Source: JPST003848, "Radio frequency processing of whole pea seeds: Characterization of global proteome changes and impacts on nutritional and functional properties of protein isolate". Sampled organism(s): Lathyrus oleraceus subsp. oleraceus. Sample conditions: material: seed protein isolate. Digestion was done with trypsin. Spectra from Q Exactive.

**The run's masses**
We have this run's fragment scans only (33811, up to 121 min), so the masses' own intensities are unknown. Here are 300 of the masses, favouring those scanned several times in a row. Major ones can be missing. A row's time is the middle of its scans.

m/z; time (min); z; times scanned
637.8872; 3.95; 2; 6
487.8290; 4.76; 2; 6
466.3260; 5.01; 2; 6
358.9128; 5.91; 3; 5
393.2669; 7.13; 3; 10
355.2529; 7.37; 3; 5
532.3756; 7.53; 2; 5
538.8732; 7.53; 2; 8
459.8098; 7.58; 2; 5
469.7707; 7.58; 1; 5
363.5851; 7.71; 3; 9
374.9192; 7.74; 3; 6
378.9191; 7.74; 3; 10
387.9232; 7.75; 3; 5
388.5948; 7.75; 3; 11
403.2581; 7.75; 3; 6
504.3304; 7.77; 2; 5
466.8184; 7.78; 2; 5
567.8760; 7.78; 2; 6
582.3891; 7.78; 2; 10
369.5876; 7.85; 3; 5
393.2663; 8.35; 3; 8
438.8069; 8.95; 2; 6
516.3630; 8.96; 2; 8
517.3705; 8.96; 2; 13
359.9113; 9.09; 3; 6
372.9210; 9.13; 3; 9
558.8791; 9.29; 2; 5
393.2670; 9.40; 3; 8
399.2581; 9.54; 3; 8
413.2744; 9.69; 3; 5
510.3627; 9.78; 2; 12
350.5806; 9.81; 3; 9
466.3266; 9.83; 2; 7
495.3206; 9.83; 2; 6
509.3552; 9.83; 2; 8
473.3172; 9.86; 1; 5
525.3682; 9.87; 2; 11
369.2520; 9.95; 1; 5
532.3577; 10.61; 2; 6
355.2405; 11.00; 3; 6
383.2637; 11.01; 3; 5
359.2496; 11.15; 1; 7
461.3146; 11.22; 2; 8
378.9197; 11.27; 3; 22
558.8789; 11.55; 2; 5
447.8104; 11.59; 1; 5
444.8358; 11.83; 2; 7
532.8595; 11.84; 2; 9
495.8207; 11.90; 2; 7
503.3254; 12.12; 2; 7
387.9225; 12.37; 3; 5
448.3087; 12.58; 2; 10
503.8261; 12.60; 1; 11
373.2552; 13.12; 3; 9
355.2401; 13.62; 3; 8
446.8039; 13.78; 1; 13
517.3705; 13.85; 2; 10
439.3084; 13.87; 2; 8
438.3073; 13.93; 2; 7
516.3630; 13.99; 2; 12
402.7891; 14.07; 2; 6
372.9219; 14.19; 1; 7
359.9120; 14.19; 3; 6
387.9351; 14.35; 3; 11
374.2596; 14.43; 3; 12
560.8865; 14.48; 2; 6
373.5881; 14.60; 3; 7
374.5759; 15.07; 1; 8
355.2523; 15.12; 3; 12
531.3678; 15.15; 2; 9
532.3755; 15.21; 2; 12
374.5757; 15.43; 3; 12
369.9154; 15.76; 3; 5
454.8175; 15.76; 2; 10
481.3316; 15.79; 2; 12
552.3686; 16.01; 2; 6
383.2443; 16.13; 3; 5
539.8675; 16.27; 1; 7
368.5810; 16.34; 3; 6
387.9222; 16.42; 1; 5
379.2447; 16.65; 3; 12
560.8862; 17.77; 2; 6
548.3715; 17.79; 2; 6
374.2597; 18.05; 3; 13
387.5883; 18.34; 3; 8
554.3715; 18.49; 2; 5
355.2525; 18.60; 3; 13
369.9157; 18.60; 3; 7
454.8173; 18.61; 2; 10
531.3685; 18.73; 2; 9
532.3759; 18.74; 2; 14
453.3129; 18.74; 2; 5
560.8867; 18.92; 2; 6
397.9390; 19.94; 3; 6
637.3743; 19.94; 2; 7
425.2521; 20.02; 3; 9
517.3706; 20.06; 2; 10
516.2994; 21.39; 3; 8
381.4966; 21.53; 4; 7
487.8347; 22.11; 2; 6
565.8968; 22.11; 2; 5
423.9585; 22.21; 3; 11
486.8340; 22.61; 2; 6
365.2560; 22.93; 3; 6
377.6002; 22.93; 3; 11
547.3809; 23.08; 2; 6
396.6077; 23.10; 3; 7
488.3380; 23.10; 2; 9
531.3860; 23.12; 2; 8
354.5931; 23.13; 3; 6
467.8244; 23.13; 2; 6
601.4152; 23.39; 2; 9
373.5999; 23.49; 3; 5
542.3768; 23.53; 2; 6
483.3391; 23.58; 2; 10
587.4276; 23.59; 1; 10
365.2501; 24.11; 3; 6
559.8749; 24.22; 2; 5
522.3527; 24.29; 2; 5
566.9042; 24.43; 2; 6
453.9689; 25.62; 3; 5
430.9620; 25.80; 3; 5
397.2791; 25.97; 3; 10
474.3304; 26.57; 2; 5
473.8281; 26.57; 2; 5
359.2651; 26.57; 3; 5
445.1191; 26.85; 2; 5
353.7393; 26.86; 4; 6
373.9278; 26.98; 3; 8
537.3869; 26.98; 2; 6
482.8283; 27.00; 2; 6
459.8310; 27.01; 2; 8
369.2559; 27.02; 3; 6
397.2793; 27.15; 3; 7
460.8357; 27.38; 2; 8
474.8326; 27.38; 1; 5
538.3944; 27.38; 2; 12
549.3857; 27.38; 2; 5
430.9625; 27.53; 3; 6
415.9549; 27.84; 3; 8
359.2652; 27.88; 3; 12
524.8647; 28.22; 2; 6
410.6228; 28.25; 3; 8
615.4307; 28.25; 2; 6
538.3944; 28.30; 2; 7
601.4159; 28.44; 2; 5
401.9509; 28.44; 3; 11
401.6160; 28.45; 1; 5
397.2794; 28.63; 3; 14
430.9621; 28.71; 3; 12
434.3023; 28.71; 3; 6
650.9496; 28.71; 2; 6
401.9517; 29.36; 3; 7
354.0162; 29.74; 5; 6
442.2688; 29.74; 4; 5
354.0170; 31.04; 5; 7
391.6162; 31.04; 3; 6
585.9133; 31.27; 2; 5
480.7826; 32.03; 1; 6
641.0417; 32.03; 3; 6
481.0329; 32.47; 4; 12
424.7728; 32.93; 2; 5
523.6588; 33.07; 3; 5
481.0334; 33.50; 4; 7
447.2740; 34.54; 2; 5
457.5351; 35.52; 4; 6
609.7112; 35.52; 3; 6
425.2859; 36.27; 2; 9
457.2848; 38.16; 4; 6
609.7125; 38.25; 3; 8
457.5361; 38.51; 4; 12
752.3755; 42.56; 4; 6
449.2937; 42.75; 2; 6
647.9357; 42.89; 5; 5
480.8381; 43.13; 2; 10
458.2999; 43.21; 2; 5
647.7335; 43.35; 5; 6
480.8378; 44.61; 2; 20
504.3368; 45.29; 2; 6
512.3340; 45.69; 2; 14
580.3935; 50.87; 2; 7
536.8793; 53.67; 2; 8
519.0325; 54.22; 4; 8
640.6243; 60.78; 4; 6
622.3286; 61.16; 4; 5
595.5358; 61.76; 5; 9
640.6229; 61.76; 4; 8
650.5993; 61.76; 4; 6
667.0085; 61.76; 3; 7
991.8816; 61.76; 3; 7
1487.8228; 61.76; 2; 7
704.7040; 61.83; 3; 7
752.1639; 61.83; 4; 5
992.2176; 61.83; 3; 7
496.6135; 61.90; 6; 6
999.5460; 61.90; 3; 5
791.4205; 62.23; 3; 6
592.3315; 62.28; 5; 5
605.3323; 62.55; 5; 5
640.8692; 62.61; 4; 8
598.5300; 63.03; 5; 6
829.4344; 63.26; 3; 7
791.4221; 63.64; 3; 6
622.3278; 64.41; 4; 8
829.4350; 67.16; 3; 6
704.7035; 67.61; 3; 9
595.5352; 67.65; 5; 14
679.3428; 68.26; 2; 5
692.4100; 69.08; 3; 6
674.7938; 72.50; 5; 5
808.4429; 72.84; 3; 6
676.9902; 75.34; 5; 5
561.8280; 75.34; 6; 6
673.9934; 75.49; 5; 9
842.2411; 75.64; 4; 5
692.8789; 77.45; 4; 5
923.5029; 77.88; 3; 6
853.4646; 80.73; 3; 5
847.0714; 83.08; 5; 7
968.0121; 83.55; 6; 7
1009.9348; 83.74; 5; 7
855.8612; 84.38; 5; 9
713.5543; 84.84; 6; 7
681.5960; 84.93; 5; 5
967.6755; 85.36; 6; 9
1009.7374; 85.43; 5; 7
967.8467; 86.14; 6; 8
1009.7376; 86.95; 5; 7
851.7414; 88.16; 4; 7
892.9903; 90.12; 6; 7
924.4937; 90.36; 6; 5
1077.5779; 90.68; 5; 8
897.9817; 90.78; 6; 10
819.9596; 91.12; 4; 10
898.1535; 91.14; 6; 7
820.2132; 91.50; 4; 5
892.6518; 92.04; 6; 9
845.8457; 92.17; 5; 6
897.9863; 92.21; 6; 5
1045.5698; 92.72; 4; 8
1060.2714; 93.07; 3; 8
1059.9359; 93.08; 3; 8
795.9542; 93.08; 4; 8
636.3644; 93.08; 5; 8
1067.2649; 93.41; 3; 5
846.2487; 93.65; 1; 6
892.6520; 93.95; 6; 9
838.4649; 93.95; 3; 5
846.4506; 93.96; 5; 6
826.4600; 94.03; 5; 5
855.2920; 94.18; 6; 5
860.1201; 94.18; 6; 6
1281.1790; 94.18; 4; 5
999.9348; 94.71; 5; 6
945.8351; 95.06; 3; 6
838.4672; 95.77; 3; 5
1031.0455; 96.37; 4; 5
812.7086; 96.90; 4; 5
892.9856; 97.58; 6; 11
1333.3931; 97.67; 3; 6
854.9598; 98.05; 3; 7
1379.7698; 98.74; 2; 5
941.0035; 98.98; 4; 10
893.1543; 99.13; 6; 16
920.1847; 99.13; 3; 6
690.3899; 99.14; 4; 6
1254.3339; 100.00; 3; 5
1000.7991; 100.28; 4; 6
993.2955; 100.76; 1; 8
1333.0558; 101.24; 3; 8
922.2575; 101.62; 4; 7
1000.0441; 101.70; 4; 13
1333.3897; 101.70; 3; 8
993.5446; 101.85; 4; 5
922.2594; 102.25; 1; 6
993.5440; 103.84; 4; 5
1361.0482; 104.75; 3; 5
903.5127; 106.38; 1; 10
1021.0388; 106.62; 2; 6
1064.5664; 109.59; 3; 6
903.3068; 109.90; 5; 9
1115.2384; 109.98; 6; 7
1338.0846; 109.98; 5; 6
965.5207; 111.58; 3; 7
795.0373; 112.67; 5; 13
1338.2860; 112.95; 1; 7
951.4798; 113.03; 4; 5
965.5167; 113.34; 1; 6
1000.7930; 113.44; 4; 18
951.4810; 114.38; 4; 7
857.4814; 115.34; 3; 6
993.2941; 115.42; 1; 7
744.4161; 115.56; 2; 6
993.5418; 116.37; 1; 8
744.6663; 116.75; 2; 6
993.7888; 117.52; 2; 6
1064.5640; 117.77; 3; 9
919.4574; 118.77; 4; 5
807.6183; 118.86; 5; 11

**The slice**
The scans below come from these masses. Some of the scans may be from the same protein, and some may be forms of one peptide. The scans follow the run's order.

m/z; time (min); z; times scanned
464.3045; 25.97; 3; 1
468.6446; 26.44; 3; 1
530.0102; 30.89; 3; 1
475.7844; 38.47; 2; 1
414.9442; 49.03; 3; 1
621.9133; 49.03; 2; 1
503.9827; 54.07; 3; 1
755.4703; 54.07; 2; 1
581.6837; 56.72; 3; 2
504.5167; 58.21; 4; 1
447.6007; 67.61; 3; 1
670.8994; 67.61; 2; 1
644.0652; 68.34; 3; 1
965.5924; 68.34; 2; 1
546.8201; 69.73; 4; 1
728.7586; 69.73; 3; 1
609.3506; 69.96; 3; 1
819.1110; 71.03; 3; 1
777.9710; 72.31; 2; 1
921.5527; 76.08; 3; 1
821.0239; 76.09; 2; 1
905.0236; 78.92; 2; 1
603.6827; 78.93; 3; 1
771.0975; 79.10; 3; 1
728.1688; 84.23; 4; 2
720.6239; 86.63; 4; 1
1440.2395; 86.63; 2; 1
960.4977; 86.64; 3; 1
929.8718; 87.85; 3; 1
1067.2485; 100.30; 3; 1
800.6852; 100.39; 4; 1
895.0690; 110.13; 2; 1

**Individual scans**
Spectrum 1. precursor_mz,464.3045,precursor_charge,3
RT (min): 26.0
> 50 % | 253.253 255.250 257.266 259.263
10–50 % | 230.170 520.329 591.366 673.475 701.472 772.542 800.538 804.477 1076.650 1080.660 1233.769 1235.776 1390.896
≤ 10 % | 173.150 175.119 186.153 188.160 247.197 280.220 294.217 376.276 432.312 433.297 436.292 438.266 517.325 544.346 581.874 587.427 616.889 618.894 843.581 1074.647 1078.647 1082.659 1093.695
Identified fragments:
mz,ion
376.276,y1
433.297,y2
520.329,y3
591.366,y4
804.477,y6
587.427,b1
294.217,b1²⁺
701.472,b2
800.538,b3
436.292,b4²⁺
673.475,a2
772.542,a3
1390.896,precursor
230.170,cleaved tag
Match: (+229.16)-K(+229.16)NVASGK(+229.16)
Reliability: confident
Lower-ranked matches: none

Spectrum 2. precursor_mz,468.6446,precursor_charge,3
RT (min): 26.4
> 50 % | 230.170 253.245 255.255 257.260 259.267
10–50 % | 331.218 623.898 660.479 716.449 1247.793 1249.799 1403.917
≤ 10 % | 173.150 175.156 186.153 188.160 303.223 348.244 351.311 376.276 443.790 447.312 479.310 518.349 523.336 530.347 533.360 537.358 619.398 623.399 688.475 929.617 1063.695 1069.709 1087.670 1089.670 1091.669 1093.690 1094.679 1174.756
Identified fragments:
mz,ion
376.276,y1
447.312,y2
518.349,y3
619.398,y4
716.449,y5
537.358,y6²⁺
331.218,b1
688.475,b2
443.790,b4²⁺
479.310,b5²⁺
303.223,a1
660.479,a2
1403.917,precursor
230.170,cleaved tag
Match: (+229.16)-TK(+229.16)PTAAK(+229.16)
Reliability: confident
Lower-ranked matches: none

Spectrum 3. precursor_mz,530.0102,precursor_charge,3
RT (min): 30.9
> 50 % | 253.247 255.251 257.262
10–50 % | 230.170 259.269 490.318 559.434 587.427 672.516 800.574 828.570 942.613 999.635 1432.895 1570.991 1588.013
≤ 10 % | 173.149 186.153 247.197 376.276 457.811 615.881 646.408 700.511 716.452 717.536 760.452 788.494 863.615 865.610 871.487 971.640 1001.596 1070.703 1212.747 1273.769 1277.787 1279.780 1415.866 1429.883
Identified fragments:
mz,ion
376.276,y1
490.318,y2
646.408,y4
760.452,y5
1001.596,y7
587.427,b1
700.511,b2
828.570,b3
942.613,b4
999.635,b5
1212.747,b7
871.487,y6-NH3
559.434,a1
672.516,a2
800.574,a3
971.640,a5
1588.013,precursor
230.170,cleaved tag
Match: (+229.16)-K(+229.16)LQNGVNK(+229.16)
Reliability: confident
Lower-ranked matches: none

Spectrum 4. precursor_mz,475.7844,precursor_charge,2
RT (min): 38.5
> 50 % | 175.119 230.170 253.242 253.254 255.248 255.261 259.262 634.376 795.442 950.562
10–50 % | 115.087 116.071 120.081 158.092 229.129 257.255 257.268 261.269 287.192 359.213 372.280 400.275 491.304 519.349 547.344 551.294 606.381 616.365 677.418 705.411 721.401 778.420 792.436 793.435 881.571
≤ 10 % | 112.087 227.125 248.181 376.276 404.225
Identified fragments:
mz,ion
175.119,y1
404.225,y4
551.294,y5
287.192,b1
400.275,b2
547.344,b3
634.376,b4
705.411,b5
158.092,y1-NH3
229.129,y2-NH3
616.365,b4-H2O
372.280,a2
519.349,a3
606.381,a4
677.418,a5
950.562,precursor
112.087,Imm-R-NH3
120.081,Imm-F
230.170,cleaved tag
Match: (+229.16)-GLFSAAR
Reliability: confident
Lower-ranked matches: none

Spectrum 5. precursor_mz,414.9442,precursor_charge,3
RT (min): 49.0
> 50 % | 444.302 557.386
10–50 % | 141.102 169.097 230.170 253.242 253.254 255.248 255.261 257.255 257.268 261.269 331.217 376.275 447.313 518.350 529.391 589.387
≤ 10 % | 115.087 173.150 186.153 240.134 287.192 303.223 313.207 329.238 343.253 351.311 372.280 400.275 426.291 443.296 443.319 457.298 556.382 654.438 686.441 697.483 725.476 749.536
Identified fragments:
mz,ion
376.275,y1
447.313,y2
518.350,y3
589.387,y4
686.441,y5
331.217,b1
444.302,b2
557.386,b3
654.438,b4
725.476,b5
426.291,b2-H2O
303.223,a1
529.391,a3
697.483,a5
141.102,PA-CO internal
169.097,PA internal
240.134,PAA internal
230.170,cleaved tag
Match: (+229.16)-TLLPAAAK(+229.16)
Reliability: confident
Lower-ranked matches: none

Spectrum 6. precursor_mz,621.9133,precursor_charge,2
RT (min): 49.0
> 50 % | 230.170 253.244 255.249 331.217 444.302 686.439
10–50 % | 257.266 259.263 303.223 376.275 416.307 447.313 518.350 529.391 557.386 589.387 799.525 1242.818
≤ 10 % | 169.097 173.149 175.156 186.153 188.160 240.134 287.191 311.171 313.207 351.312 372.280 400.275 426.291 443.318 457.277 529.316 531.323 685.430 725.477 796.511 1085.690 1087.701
Same neutral mass as scan 5, at another charge and at about the same time. Recurring here: scan 5's b2, b3, b5, y1, y2, y3, y4 and y5.
Identified fragments:
mz,ion
376.275,y1
447.313,y2
518.350,y3
589.387,y4
686.439,y5
799.525,y6
331.217,b1
444.302,b2
557.386,b3
725.477,b5
796.511,b6
426.291,b2-H2O
303.223,a1
416.307,a2
529.391,a3
1242.818,precursor
169.097,PA internal
240.134,PAA internal
311.171,PAAA internal
230.170,cleaved tag
Match: (+229.16)-TLLPAAAK(+229.16)
Reliability: confident
Lower-ranked matches: none

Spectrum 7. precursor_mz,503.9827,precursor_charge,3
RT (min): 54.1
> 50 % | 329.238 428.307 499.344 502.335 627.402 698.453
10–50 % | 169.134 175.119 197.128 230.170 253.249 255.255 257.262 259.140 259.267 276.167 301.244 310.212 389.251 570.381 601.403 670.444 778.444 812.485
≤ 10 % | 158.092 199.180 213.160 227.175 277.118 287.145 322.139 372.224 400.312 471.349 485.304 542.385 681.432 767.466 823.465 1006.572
Identified fragments:
mz,ion
175.119,y1
276.167,y2
389.251,y3
502.335,y4
601.403,y5
329.238,b1
428.307,b2
499.344,b3
570.381,b4
627.402,b5
812.485,b7
158.092,y1-NH3
259.140,y2-NH3
372.224,y3-NH3
485.304,y4-NH3
681.432,y6-NH3
301.244,a1
400.312,a2
471.349,a3
542.385,a4
169.134,PV-CO internal
197.128,PV internal
199.180,LI-CO internal
213.160,VL internal
227.175,LI internal
310.212,PVL internal
230.170,cleaved tag
Match: (+229.16)-VVAAGANPVLITR
Reliability: confident
Lower-ranked matches: none

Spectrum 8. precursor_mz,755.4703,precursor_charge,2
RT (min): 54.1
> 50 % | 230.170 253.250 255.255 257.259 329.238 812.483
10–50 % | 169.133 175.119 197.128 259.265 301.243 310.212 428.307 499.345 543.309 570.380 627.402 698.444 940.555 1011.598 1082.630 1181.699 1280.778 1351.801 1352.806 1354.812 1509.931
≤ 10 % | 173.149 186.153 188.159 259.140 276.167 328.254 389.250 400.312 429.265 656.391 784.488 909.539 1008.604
The same neutral mass as scan 7, in a different charge state and at about the same time. The peaks in common include scan 7's b2, b3, b4, b5, b7, y1, y2 and y3.
Identified fragments:
mz,ion
175.119,y1
276.167,y2
389.250,y3
940.555,y9
1011.598,y10
1082.630,y11
1181.699,y12
329.238,b1
428.307,b2
499.345,b3
570.380,b4
627.402,b5
698.444,b6
812.483,b7
909.539,b8
1008.604,b9
259.140,y2-NH3
301.243,a1
400.312,a2
784.488,a7
1509.931,precursor
169.133,PV-CO internal
197.128,PV internal
310.212,PVL internal
230.170,cleaved tag
Match: (+229.16)-VVAAGANPVLITR
Reliability: confident
Lower-ranked matches: none

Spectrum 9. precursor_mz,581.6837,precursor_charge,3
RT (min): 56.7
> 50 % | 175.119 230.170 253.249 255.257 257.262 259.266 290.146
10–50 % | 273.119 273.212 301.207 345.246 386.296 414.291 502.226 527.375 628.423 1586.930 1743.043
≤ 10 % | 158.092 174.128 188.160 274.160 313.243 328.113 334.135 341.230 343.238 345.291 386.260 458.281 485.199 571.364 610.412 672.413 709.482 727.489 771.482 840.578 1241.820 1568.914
Identified fragments:
mz,ion
175.119,y1
571.364,y5
672.413,y6
771.482,y7
158.092,y1-NH3
1743.043,precursor
Match: (+229.16)-EGVLTSRVTVPSIR
Reliability: leaning
Lower-ranked matches: none

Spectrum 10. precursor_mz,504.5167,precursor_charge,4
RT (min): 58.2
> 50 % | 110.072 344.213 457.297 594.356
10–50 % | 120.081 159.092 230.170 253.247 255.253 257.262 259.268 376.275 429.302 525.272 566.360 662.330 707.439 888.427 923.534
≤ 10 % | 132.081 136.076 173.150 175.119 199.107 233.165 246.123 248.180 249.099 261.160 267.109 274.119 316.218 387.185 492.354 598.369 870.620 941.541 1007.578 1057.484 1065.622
Identified fragments:
mz,ion
376.275,y1
525.272,y2
662.330,y3
888.427,y5
344.213,b1
457.297,b2
594.356,b3
707.439,b4
941.541,b6
387.185,y4-H2O²⁺
1057.484,y6-NH3
923.534,b6-H2O
316.218,a1
429.302,a2
566.360,a3
233.165,LF-CO internal
246.123,SW-CO internal
249.099,EH-H2O internal
261.160,LF internal
267.109,EH internal
274.119,SW internal
110.072,Imm-H
120.081,Imm-F
159.092,Imm-W
230.170,cleaved tag
Match: [+229.1629]-NIHLFSWPEHC[+45.9877]K[+229.1629]
Reliability: fairly confident
Lower-ranked matches: none

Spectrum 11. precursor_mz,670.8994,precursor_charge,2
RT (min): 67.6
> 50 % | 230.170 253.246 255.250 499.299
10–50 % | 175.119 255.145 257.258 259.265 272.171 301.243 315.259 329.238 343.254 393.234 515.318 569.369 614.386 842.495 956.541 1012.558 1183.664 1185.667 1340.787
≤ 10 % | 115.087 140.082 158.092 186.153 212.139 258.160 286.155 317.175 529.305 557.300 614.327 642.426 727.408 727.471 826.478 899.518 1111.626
Identified fragments:
mz,ion
175.119,y1
272.171,y2
499.299,y5
614.327,y6
727.408,y7
826.478,y8
1012.558,y9
329.238,b1
515.318,b2
614.386,b3
727.471,b4
842.495,b5
899.518,b6
956.541,b7
158.092,y1-NH3
255.145,y2-NH3
301.243,a1
1340.787,precursor
258.160,WV-CO internal
286.155,WV internal
230.170,cleaved tag
Match: (+229.16)-VWVLDGGLPR
Reliability: confident
Lower-ranked matches: none

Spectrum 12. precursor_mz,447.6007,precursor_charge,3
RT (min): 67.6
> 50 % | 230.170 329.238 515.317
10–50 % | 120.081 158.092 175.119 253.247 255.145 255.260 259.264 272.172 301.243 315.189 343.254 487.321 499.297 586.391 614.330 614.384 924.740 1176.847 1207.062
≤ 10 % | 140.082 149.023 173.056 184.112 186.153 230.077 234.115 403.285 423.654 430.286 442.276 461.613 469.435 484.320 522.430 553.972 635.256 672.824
The same neutral mass as scan 11, in a different charge state and at about the same time. Shared peaks include that scan's b1, b2, b3, y1, y2, y5 and y6.
Identified fragments:
mz,ion
175.119,y1
272.172,y2
442.276,y4
499.297,y5
614.330,y6
329.238,b1
515.317,b2
614.384,b3
158.092,y1-NH3
255.145,y2-NH3
301.243,a1
487.321,a2
586.391,a3
173.056,DG internal
230.077,DGG internal
230.170,cleaved tag
Match: (+229.16)-VWVLDGGLPR
Reliability: confident
Lower-ranked matches: none

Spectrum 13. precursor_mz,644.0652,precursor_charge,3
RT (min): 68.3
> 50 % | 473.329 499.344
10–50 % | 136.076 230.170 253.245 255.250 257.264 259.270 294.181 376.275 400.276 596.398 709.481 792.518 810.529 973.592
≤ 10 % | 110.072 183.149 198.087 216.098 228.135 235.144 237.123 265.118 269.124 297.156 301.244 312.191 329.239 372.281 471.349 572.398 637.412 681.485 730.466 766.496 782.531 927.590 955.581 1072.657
Identified fragments:
mz,ion
376.275,y1
473.329,y2
572.398,y3
730.466,y5
329.239,b1
400.276,b2
499.344,b3
596.398,b4
709.481,b5
810.529,b6
973.592,b7
1072.657,b8
792.518,b6-H2O
955.581,b7-H2O
301.244,a1
372.281,a2
471.349,a3
681.485,a5
782.531,a6
198.087,QS-H2O internal
216.098,QS internal
228.135,VQ internal
237.123,TY-CO internal
265.118,TY internal
294.181,PIT-H2O internal
312.191,PIT internal
136.076,Imm-Y
230.170,cleaved tag
Match: (+229.16)-VAVPITYVQSAVPK(+229.16)
Reliability: confident
Lower-ranked matches: none

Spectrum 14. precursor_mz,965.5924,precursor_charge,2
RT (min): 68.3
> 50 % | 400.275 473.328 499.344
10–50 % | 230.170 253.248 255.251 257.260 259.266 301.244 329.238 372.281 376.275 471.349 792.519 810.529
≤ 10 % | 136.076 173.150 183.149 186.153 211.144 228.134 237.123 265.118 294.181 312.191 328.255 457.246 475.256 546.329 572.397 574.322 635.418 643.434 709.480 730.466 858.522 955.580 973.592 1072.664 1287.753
Same neutral mass as scan 13, in a different charge state and at about the same time. Recurring here: scan 13's b5, b6, b7, b8, y1, y2, y3 and y5.
Identified fragments:
mz,ion
376.275,y1
473.328,y2
572.397,y3
643.434,y4
730.466,y5
858.522,y6
329.238,b1
400.275,b2
499.344,b3
709.480,b5
810.529,b6
973.592,b7
1072.664,b8
1287.753,b10
792.519,b6-H2O
955.580,b7-H2O
301.244,a1
372.281,a2
471.349,a3
183.149,PI-CO internal
211.144,PI internal
228.134,VQ internal
237.123,TY-CO internal
265.118,TY internal
294.181,PIT-H2O internal
312.191,PIT internal
475.256,PITY internal
574.322,PITYV internal
136.076,Imm-Y
230.170,cleaved tag
Match: (+229.16)-VAVPITYVQSAVPK(+229.16)
Reliability: confident
Lower-ranked matches: none

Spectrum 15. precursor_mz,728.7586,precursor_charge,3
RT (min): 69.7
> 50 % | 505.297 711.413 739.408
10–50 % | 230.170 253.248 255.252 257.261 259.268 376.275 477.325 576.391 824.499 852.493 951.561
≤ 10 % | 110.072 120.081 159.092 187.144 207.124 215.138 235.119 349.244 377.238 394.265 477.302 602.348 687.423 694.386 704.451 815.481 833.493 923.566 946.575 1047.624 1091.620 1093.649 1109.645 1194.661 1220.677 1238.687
Identified fragments:
mz,ion
376.275,y1
477.325,y2
576.391,y3
704.451,y4
833.493,y5
946.575,y6
1047.624,y7
377.238,b1
505.297,b2
602.348,b3
739.408,b4
852.493,b5
951.561,b6
1238.687,b8
687.423,y4-NH3
815.481,y5-H2O
1220.677,b8-H2O
349.244,a1
477.302,a2
711.413,a4
824.499,a5
923.566,a6
187.144,TL-CO internal
207.124,PH-CO internal
215.138,TL internal
235.119,PH internal
110.072,Imm-H
120.081,Imm-F
159.092,Imm-W
230.170,cleaved tag
Match: (+229.16)-FQPHLVWTLEQVTK(+229.16)
Reliability: confident
Lower-ranked matches: none

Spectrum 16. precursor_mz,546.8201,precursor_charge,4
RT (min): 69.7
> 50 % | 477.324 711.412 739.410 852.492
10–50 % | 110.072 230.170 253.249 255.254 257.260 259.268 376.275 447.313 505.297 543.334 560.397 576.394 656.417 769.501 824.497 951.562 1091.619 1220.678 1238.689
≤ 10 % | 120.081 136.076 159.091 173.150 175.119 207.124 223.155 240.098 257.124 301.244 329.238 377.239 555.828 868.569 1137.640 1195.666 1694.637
Same neutral mass as scan 15, in a different charge state and at about the same time. Shared peaks include scan 15's b2, b4, b5, b6, b8, y1, y2 and y3.
Identified fragments:
mz,ion
376.275,y1
477.324,y2
576.394,y3
377.239,b1
505.297,b2
739.410,b4
852.492,b5
951.562,b6
1137.640,b7
1238.689,b8
1220.678,b8-H2O
711.412,a4
824.497,a5
110.072,Imm-H
120.081,Imm-F
159.091,Imm-W
230.170,cleaved tag
Match: (+229.16)-FQPHLVWTLEQVTK(+229.16)
Reliability: confident
Lower-ranked matches: none

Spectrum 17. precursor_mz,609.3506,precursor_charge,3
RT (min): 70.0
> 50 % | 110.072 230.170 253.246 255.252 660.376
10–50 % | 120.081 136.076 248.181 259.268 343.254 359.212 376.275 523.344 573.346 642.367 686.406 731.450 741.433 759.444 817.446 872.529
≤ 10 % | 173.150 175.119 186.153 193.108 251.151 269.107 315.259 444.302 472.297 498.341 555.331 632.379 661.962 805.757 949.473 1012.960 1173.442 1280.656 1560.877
Identified fragments:
mz,ion
376.275,y1
523.344,y2
686.406,y3
817.446,y4
359.212,b1
472.297,b2
573.346,b3
660.376,b4
759.444,b5
872.529,b6
555.331,b3-H2O
642.367,b4-H2O
741.433,b5-H2O
444.302,a2
632.379,a4
731.450,a5
251.151,LH internal
269.107,HM internal
110.072,Imm-H
120.081,Imm-F
136.076,Imm-Y
230.170,cleaved tag
Match: (+229.16)-ELTSVLHMYFK(+229.16)
Reliability: confident
Lower-ranked matches: none

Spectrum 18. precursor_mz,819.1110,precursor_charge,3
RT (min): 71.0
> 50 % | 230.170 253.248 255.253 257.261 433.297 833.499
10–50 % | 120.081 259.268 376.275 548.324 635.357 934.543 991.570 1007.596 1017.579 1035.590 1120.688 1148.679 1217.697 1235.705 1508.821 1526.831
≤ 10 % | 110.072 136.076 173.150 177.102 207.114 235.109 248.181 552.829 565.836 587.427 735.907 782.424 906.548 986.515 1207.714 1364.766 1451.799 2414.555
Identified fragments:
mz,ion
376.275,y1
433.297,y2
548.324,y3
635.357,y4
782.424,y5
986.515,y7
587.427,b1
833.499,b3
934.543,b4
1035.590,b5
1148.679,b6
1235.705,b7
1526.831,b10
1017.579,b5-H2O
565.836,b6-H2O²⁺
1217.697,b7-H2O
1364.766,b8-H2O
1451.799,b9-H2O
1508.821,b10-H2O
906.548,a4
1007.596,a5
1207.714,a7
207.114,SF-CO internal
235.109,SF internal
120.081,Imm-F
230.170,cleaved tag
Match: (+229.16)-K(+229.16)MDTTLSFSGFFSN(+0.98)GK(+229.16)
Reliability: confident
Lower-ranked matches: none

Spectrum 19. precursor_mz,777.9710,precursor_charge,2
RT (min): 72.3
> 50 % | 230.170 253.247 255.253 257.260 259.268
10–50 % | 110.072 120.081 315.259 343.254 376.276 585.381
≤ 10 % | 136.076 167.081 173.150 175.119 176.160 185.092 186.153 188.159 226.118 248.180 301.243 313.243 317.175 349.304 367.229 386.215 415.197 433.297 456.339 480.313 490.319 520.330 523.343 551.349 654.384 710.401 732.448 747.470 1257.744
Identified fragments:
mz,ion
376.276,y1
490.319,y2
710.401,y4
343.254,b1
456.339,b2
585.381,b3
732.448,b4
315.259,a1
120.081,Imm-F
136.076,Imm-Y
230.170,cleaved tag
Match: (+229.16)-IIEFLGYNK(+229.16)
Reliability: confident
Lower-ranked matches: none

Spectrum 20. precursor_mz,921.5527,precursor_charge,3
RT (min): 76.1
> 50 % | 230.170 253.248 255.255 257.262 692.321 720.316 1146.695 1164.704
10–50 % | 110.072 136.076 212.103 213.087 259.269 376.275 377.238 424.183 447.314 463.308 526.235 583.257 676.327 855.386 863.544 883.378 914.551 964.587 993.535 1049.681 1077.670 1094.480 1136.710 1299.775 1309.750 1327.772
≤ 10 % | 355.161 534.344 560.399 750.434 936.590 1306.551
Identified fragments:
mz,ion
376.275,y1
447.314,y2
560.399,y3
914.551,y6
863.544,b3
964.587,b4
1077.670,b5
1164.704,b6
1327.772,b7
1146.695,b6-H2O
1309.750,b7-H2O
936.590,a4
1049.681,a5
1136.710,a6
1299.775,a7
355.161,PEQ internal
136.076,Imm-Y
230.170,cleaved tag
Match: (+229.16)-K(+229.16)FETLSYLPPLTPEQLAK(+229.16)
Reliability: confident
Lower-ranked matches: none

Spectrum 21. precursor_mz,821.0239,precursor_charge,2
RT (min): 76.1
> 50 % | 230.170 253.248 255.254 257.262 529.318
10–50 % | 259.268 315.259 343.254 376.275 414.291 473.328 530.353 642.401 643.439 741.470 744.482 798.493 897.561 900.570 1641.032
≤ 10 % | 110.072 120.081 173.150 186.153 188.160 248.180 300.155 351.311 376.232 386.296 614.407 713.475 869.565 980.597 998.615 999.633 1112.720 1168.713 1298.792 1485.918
Identified fragments:
mz,ion
376.275,y1
473.328,y2
530.353,y3
643.439,y4
744.482,y5
900.570,y7
999.633,y8
1112.720,y9
1298.792,y11
343.254,b1
414.291,b2
529.318,b3
642.401,b4
741.470,b5
798.493,b6
897.561,b7
998.615,b8
1168.713,b10
980.597,b8-H2O
315.259,a1
386.296,a2
614.407,a4
713.475,a5
869.565,a7
1641.032,precursor
300.155,ADL internal
230.170,cleaved tag
Match: (+229.16)-LADLVGVTLGPK(+229.16)
Reliability: confident
Lower-ranked matches: none

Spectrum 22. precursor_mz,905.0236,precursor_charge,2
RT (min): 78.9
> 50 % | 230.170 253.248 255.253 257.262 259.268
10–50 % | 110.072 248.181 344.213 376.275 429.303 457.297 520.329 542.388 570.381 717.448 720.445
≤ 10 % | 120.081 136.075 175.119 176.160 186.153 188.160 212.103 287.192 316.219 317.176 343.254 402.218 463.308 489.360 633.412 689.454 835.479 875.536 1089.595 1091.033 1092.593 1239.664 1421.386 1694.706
Identified fragments:
mz,ion
376.275,y1
463.308,y2
520.329,y3
633.412,y4
720.445,y5
835.479,y6
1092.593,y8
1239.664,y9
287.192,b1
344.213,b2
457.297,b3
570.381,b4
717.448,b5
1089.595,b8
316.219,a2
429.303,a3
542.388,a4
689.454,a5
120.081,Imm-F
230.170,cleaved tag
Match: (+229.16)-GGLIFWADSLGSK(+229.16)
Reliability: confident
Lower-ranked matches: none

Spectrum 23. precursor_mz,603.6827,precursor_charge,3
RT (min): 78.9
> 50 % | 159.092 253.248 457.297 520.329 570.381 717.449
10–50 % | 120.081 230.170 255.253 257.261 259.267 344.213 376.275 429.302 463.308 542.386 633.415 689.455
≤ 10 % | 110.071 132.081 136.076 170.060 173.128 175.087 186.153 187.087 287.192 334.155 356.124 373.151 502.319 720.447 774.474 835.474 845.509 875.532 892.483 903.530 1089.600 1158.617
Same neutral mass as scan 22, in a different charge state and at about the same time. Recurring here: that scan's b5, b8, y1, y2, y3, y4, y5 and y6.
Identified fragments:
mz,ion
376.275,y1
463.308,y2
520.329,y3
633.415,y4
720.447,y5
835.474,y6
287.192,b1
344.213,b2
457.297,b3
570.381,b4
717.449,b5
903.530,b6
1089.600,b8
502.319,y3-H2O
1158.617,b9-H2O
429.302,a3
542.386,a4
689.455,a5
875.532,a6
334.155,FW internal
373.151,WAD internal
120.081,Imm-F
159.092,Imm-W
230.170,cleaved tag
Match: (+229.16)-GGLIFWADSLGSK(+229.16)
Reliability: confident
Lower-ranked matches: none

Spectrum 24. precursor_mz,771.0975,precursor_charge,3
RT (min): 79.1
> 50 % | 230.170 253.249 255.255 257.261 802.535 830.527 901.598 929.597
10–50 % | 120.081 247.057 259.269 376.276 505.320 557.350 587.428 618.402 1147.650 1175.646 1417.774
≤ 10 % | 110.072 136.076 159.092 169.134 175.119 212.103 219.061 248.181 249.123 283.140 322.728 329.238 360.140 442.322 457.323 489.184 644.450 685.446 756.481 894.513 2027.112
Identified fragments:
mz,ion
376.276,y1
505.320,y2
618.402,y3
894.513,y5
587.428,b1
644.450,b2
322.728,b2²⁺
830.527,b3
929.597,b4
1175.646,b6
1417.774,b8
802.535,a3
901.598,a4
1147.650,a6
219.061,PC[+45.9877]-CO internal
247.057,PC[+45.9877] internal
360.140,PC[+45.9877]L internal
489.184,PC[+45.9877]LE internal
120.081,Imm-F
159.092,Imm-W
230.170,cleaved tag
Match: [+229.1629]-K[+229.1629]GWVPC[+45.9877]LEFELEK[+229.1629]
Reliability: fairly confident
Lower-ranked matches: none

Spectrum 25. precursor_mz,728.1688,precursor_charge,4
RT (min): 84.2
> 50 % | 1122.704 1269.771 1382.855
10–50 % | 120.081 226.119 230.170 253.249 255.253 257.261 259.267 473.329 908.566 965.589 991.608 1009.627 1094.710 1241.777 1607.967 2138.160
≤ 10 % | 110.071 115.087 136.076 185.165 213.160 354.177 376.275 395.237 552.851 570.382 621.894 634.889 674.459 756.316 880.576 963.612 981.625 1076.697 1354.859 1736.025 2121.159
Identified fragments:
mz,ion
376.275,y1
473.329,y2
1736.025,b14
230.170,cleaved tag
Match: (+229.16)-SIGVGPQLIWDRALGM(+15.99)PLERPK(+229.16) at M+2
Reliability: doubtful
Lower-ranked matches: (+229.16)-SIGVGPQ(+0.98)LIWDRALGM(+15.99)PLERPK(+229.16) at M+1 (doubtful)

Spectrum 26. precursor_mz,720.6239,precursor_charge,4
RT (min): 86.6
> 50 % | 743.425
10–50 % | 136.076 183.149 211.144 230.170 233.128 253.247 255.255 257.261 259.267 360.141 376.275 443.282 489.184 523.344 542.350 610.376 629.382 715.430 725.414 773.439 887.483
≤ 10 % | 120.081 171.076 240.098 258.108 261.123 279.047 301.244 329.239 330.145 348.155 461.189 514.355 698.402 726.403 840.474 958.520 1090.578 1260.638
Identified fragments:
mz,ion
376.275,y1
523.344,y2
610.376,y3
773.439,y4
887.483,y5
329.239,b1
443.282,b2
542.350,b3
629.382,b4
743.425,b5
840.474,b6
1090.578,b8
725.414,b5-H2O
726.403,b5-NH3
1260.638,b10-H2O
301.244,a1
514.355,a3
715.430,a5
183.149,IP-CO internal
211.144,IP internal
233.128,PY-CO internal
261.123,PY internal
279.047,C[+45.9877]E internal
330.145,PYS-H2O internal
348.155,PYS internal
360.141,PIC[+45.9877] internal
489.184,PIC[+45.9877]E internal
120.081,Imm-F
136.076,Imm-Y
230.170,cleaved tag
Match: [+229.1629]-VNVSNPYSTSIPIC[+45.9877]EINYSFK[+229.1629]
Reliability: fairly confident
Lower-ranked matches: none

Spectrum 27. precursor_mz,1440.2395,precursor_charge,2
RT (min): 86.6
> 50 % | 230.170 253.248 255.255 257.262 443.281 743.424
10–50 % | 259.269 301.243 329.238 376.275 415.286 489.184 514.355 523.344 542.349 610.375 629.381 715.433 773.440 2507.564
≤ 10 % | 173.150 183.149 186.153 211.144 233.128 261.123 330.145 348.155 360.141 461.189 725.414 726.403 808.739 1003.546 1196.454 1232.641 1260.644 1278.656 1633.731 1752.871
Same neutral mass as scan 26, at another charge and at about the same time. The peaks in common include that scan's b2, b3, b4, b5, y1, y2, y3 and y4.
Identified fragments:
mz,ion
376.275,y1
523.344,y2
610.375,y3
773.440,y4
329.238,b1
443.281,b2
542.349,b3
629.381,b4
743.424,b5
1003.546,b7
1278.656,b10
725.414,b5-H2O
726.403,b5-NH3
1260.644,b10-H2O
301.243,a1
415.286,a2
514.355,a3
715.433,a5
183.149,IP-CO internal
211.144,IP internal
233.128,PY-CO internal
261.123,PY internal
330.145,PYS-H2O internal
348.155,PYS internal
360.141,PIC[+45.9877] internal
489.184,PIC[+45.9877]E internal
230.170,cleaved tag
Match: [+229.1629]-VNVSNPYSTSIPIC[+45.9877]EINYSFK[+229.1629]
Reliability: fairly confident
Lower-ranked matches: none

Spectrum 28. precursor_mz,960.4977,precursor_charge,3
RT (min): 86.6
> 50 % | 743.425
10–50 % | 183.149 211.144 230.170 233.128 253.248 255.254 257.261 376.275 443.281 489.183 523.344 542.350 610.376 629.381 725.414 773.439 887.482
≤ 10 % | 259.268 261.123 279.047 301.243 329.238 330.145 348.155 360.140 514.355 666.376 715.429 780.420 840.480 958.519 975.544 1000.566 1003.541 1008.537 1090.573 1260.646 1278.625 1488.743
The same neutral mass as scan 26, in a different charge state and at about the same time. Recurring here: that scan's b5, b6, b8, y1, y2, y3, y4 and y5.
Identified fragments:
mz,ion
376.275,y1
523.344,y2
610.376,y3
773.439,y4
887.482,y5
1000.566,y6
1488.743,y10
329.238,b1
443.281,b2
542.350,b3
629.381,b4
743.425,b5
840.480,b6
1003.541,b7
1090.573,b8
725.414,b5-H2O
1260.646,b10-H2O
301.243,a1
514.355,a3
715.429,a5
975.544,a7
183.149,IP-CO internal
211.144,IP internal
233.128,PY-CO internal
261.123,PY internal
279.047,C[+45.9877]E internal
330.145,PYS-H2O internal
348.155,PYS internal
360.140,PIC[+45.9877] internal
489.183,PIC[+45.9877]E internal
230.170,cleaved tag
Match: [+229.1629]-VNVSNPYSTSIPIC[+45.9877]EINYSFK[+229.1629]
Reliability: fairly confident
Lower-ranked matches: none

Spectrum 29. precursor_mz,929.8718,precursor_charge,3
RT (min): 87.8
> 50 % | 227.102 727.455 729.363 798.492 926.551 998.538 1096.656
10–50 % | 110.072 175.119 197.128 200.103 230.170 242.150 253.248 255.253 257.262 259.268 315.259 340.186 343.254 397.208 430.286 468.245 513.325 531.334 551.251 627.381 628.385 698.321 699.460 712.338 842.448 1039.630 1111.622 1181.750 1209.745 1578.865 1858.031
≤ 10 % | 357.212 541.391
Identified fragments:
mz,ion
175.119,y1
729.363,y8
842.448,y9
998.538,y11
1111.622,y12
1578.865,y16
343.254,b1
430.286,b2
531.334,b3
628.385,b4
727.455,b5
798.492,b6
926.551,b7
1039.630,b8
1096.656,b9
1209.745,b10
712.338,y8-NH3
513.325,b3-H2O
315.259,a1
699.460,a5
1181.750,a10
197.128,PV internal
200.103,AQ internal
227.102,PE internal
242.150,QL internal
340.186,LPE internal
397.208,GLPE internal
468.245,PELQ internal
230.170,cleaved tag
Match: (+229.16)-ISTPVAQLGLPELQLGVIPGGGGTQR
Reliability: confident
Lower-ranked matches: none

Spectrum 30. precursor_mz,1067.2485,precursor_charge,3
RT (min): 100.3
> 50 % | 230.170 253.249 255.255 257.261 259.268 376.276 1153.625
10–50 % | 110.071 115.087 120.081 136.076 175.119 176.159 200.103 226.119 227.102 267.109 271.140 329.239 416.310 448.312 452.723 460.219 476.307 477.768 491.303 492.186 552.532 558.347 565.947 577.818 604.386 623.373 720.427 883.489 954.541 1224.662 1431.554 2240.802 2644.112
Identified fragments:
mz,ion
376.276,y1
491.303,y2
604.386,y3
329.239,b1
476.307,b2
623.373,b3
720.427,b4
883.489,b5
1153.625,b8
1224.662,b9
448.312,a2
200.103,AQ internal
267.109,EH internal
271.140,AQA internal
460.219,PYAQ internal
110.071,Imm-H
120.081,Imm-F
136.076,Imm-Y
230.170,cleaved tag
Match: (+229.16)-VFFPYAQAAIFLVEHGADVYQIDK(+229.16)
Reliability: fairly confident
Lower-ranked matches: none

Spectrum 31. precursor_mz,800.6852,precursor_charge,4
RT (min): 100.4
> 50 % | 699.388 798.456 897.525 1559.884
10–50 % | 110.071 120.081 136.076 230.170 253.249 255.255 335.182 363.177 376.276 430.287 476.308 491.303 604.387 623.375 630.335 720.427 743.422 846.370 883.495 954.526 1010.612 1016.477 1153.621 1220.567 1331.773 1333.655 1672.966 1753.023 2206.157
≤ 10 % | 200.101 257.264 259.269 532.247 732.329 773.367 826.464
Same neutral mass as scan 30, at another charge and at about the same time. Recurring here: scan 30's b2, b3, b4, b5, b8, y1, y2 and y3.
Identified fragments:
mz,ion
376.276,y1
491.303,y2
604.387,y3
476.308,b2
623.375,b3
720.427,b4
883.495,b5
954.526,b6
1153.621,b8
2206.157,b18
110.071,Imm-H
120.081,Imm-F
136.076,Imm-Y
230.170,cleaved tag
Match: (+229.16)-VFFPYAQAAIFLVEHGADVYQIDK(+229.16)
Reliability: fairly confident
Lower-ranked matches: none
Likely also present: (+229.16)-LSPGDVVIIPAGHPVAITASSNLNLLGFGINAENNER, 5+, precursor 800.64. Ions: b2 430.287, y4 532.247, b5 699.388, y6 732.329, b6 798.456, y7 846.370, b7 897.525, b8 1010.612, y9 1016.477, y11 1220.567, y12 1333.655, b16 1753.023

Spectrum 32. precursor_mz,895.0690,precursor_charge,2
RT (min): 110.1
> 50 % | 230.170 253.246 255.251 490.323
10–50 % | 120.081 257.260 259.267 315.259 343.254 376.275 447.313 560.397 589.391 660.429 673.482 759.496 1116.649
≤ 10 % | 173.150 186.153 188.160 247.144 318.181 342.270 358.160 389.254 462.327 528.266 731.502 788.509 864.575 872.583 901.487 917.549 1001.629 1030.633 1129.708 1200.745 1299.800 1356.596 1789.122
Identified fragments:
mz,ion
376.275,y1
447.313,y2
560.397,y3
673.482,y4
788.509,y5
917.549,y6
1030.633,y7
1129.708,y8
1200.745,y9
1299.800,y10
343.254,b1
490.323,b2
589.391,b3
660.429,b4
759.496,b5
872.583,b6
1001.629,b7
1116.649,b8
315.259,a1
462.327,a2
731.502,a5
1789.122,precursor
247.144,FV internal
318.181,FVA internal
358.160,IED internal
120.081,Imm-F
230.170,cleaved tag
Match: (+229.16)-IFVAVIEDLLAK(+229.16)
Reliability: confident
Lower-ranked matches: none

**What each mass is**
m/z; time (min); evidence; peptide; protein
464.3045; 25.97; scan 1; (+229.16)-K(+229.16)NVASGK(+229.16); Histone H1 (P08283)
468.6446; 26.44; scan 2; (+229.16)-TK(+229.16)PTAAK(+229.16); Histone H1 (P08283)
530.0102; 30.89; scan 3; (+229.16)-K(+229.16)LQNGVNK(+229.16); RuBisCO large subunit-binding protein subunit beta, chloroplastic (P08927)
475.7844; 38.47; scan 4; (+229.16)-GLFSAAR; Sulfurtransferase (A0A9D4YKE6)
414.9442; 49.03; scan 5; (+229.16)-TLLPAAAK(+229.16); Pectin acetylesterase (A0A9D4XHF5)
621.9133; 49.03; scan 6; (+229.16)-TLLPAAAK(+229.16); Pectin acetylesterase (A0A9D4XHF5)
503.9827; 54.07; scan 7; (+229.16)-VVAAGANPVLITR; RuBisCO large subunit-binding protein subunit beta, chloroplastic (P08927)
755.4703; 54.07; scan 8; (+229.16)-VVAAGANPVLITR; RuBisCO large subunit-binding protein subunit beta, chloroplastic (P08927)
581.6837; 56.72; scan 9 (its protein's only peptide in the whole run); (+229.16)-EGVLTSRVTVPSIR (uncertain); Jasmonoyl--L-amino acid synthetase jar4 (A0A9D5AZ16), if the peptide is right (rests on one peptide)
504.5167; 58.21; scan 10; [+229.1629]-NIHLFSWPEHC[+45.9877]K[+229.1629]; Sucrose-phosphate synthase (A0A9D4X7K4)
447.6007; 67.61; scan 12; (+229.16)-VWVLDGGLPR; Sulfurtransferase (A0A9D4YKE6)
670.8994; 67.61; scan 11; (+229.16)-VWVLDGGLPR; Sulfurtransferase (A0A9D4YKE6)
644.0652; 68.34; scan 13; (+229.16)-VAVPITYVQSAVPK(+229.16); Pectin acetylesterase (A0A9D4XHF5)
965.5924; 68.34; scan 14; (+229.16)-VAVPITYVQSAVPK(+229.16); Pectin acetylesterase (A0A9D4XHF5)
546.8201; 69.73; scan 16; (+229.16)-FQPHLVWTLEQVTK(+229.16); Sulfurtransferase (A0A9D4YKE6)
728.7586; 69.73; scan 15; (+229.16)-FQPHLVWTLEQVTK(+229.16); Sulfurtransferase (A0A9D4YKE6)
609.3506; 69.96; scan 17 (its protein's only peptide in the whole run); (+229.16)-ELTSVLHMYFK(+229.16); TBCC domain-containing protein 1 (A0A9D4W5S3) (rests on one peptide)
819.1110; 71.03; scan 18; (+229.16)-K(+229.16)MDTTLSFSGFFSN(+0.98)GK(+229.16); Pectin acetylesterase (A0A9D4XHF5)
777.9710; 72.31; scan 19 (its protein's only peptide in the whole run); (+229.16)-IIEFLGYNK(+229.16); protein disulfide-isomerase (A0A9D4X5R9) (rests on one peptide)
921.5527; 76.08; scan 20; (+229.16)-K(+229.16)FETLSYLPPLTPEQLAK(+229.16); a variant or close relative of RBCS.3A
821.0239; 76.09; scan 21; (+229.16)-LADLVGVTLGPK(+229.16); RuBisCO large subunit-binding protein subunit beta, chloroplastic (P08927)
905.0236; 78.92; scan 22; (+229.16)-GGLIFWADSLGSK(+229.16); Peroxisomal fatty acid beta-oxidation multifunctional protein mfp2 (A0A9D5GZ09)
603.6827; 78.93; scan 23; (+229.16)-GGLIFWADSLGSK(+229.16); Peroxisomal fatty acid beta-oxidation multifunctional protein mfp2 (A0A9D5GZ09)
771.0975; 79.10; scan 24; [+229.1629]-K[+229.1629]GWVPC[+45.9877]LEFELEK[+229.1629]; RBCS.3A (or a close relative)
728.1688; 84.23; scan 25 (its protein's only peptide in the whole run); (+229.16)-SIGVGPQLIWDRALGM(+15.99)PLERPK(+229.16) at M+2 (only a guess); Citrate synthase (A0A9D5GYC5), if the peptide is right (rests on one peptide)
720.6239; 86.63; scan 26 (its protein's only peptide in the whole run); [+229.1629]-VNVSNPYSTSIPIC[+45.9877]EINYSFK[+229.1629]; Water stress and hypersensitive response domain-containing protein (A0A9D4XVY5) (rests on one peptide)
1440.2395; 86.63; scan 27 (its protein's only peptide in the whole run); [+229.1629]-VNVSNPYSTSIPIC[+45.9877]EINYSFK[+229.1629]; Water stress and hypersensitive response domain-containing protein (A0A9D4XVY5) (rests on one peptide)
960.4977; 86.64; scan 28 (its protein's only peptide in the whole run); [+229.1629]-VNVSNPYSTSIPIC[+45.9877]EINYSFK[+229.1629]; Water stress and hypersensitive response domain-containing protein (A0A9D4XVY5) (rests on one peptide)
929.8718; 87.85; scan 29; (+229.16)-ISTPVAQLGLPELQLGVIPGGGGTQR; Peroxisomal fatty acid beta-oxidation multifunctional protein mfp2 (A0A9D5GZ09)
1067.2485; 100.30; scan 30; (+229.16)-VFFPYAQAAIFLVEHGADVYQIDK(+229.16); Peroxisomal fatty acid beta-oxidation multifunctional protein mfp2 (A0A9D5GZ09)
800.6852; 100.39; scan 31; (+229.16)-VFFPYAQAAIFLVEHGADVYQIDK(+229.16); Peroxisomal fatty acid beta-oxidation multifunctional protein mfp2 (A0A9D5GZ09)
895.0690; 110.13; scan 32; (+229.16)-IFVAVIEDLLAK(+229.16); Pectin acetylesterase (A0A9D4XHF5)

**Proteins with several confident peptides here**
- Scans 1 and 2: 2 peptides of Histone H1 (P08283). These scans cover residues 112-118 and 194-200 of its 265 residues.
- Scans 3, 7, 8 and 21: 3 peptides of RuBisCO large subunit-binding protein subunit beta, chloroplastic (P08927). These scans cover residues 64-83 and 155-167 of its 595 residues.
- Scans 4, 11, 12, 15 and 16: 3 peptides of Sulfurtransferase (KIW84_010268, A0A9D4YKE6). These scans cover residues 167-173, 186-195 and 240-253 of its 377 residues.
- Scans 5, 6, 13, 14, 18 and 32: 4 peptides of Pectin acetylesterase (KIW84_043262, A0A9D4XHF5). These scans cover residues 26-39, 93-108, 150-161 and 190-197 of its 393 residues.
- Scans 20 and 24: 2 peptides of Ribulose bisphosphate carboxylase small subunit, chloroplastic 3 (RBCS.3A, P07689) or of its close relatives.
- Scans 22, 23, 29, 30 and 31: 3 peptides of Peroxisomal fatty acid beta-oxidation multifunctional protein mfp2 (KIW84_014301, A0A9D5GZ09). These scans cover residues 125-150, 498-521 and 666-678 of its 722 residues.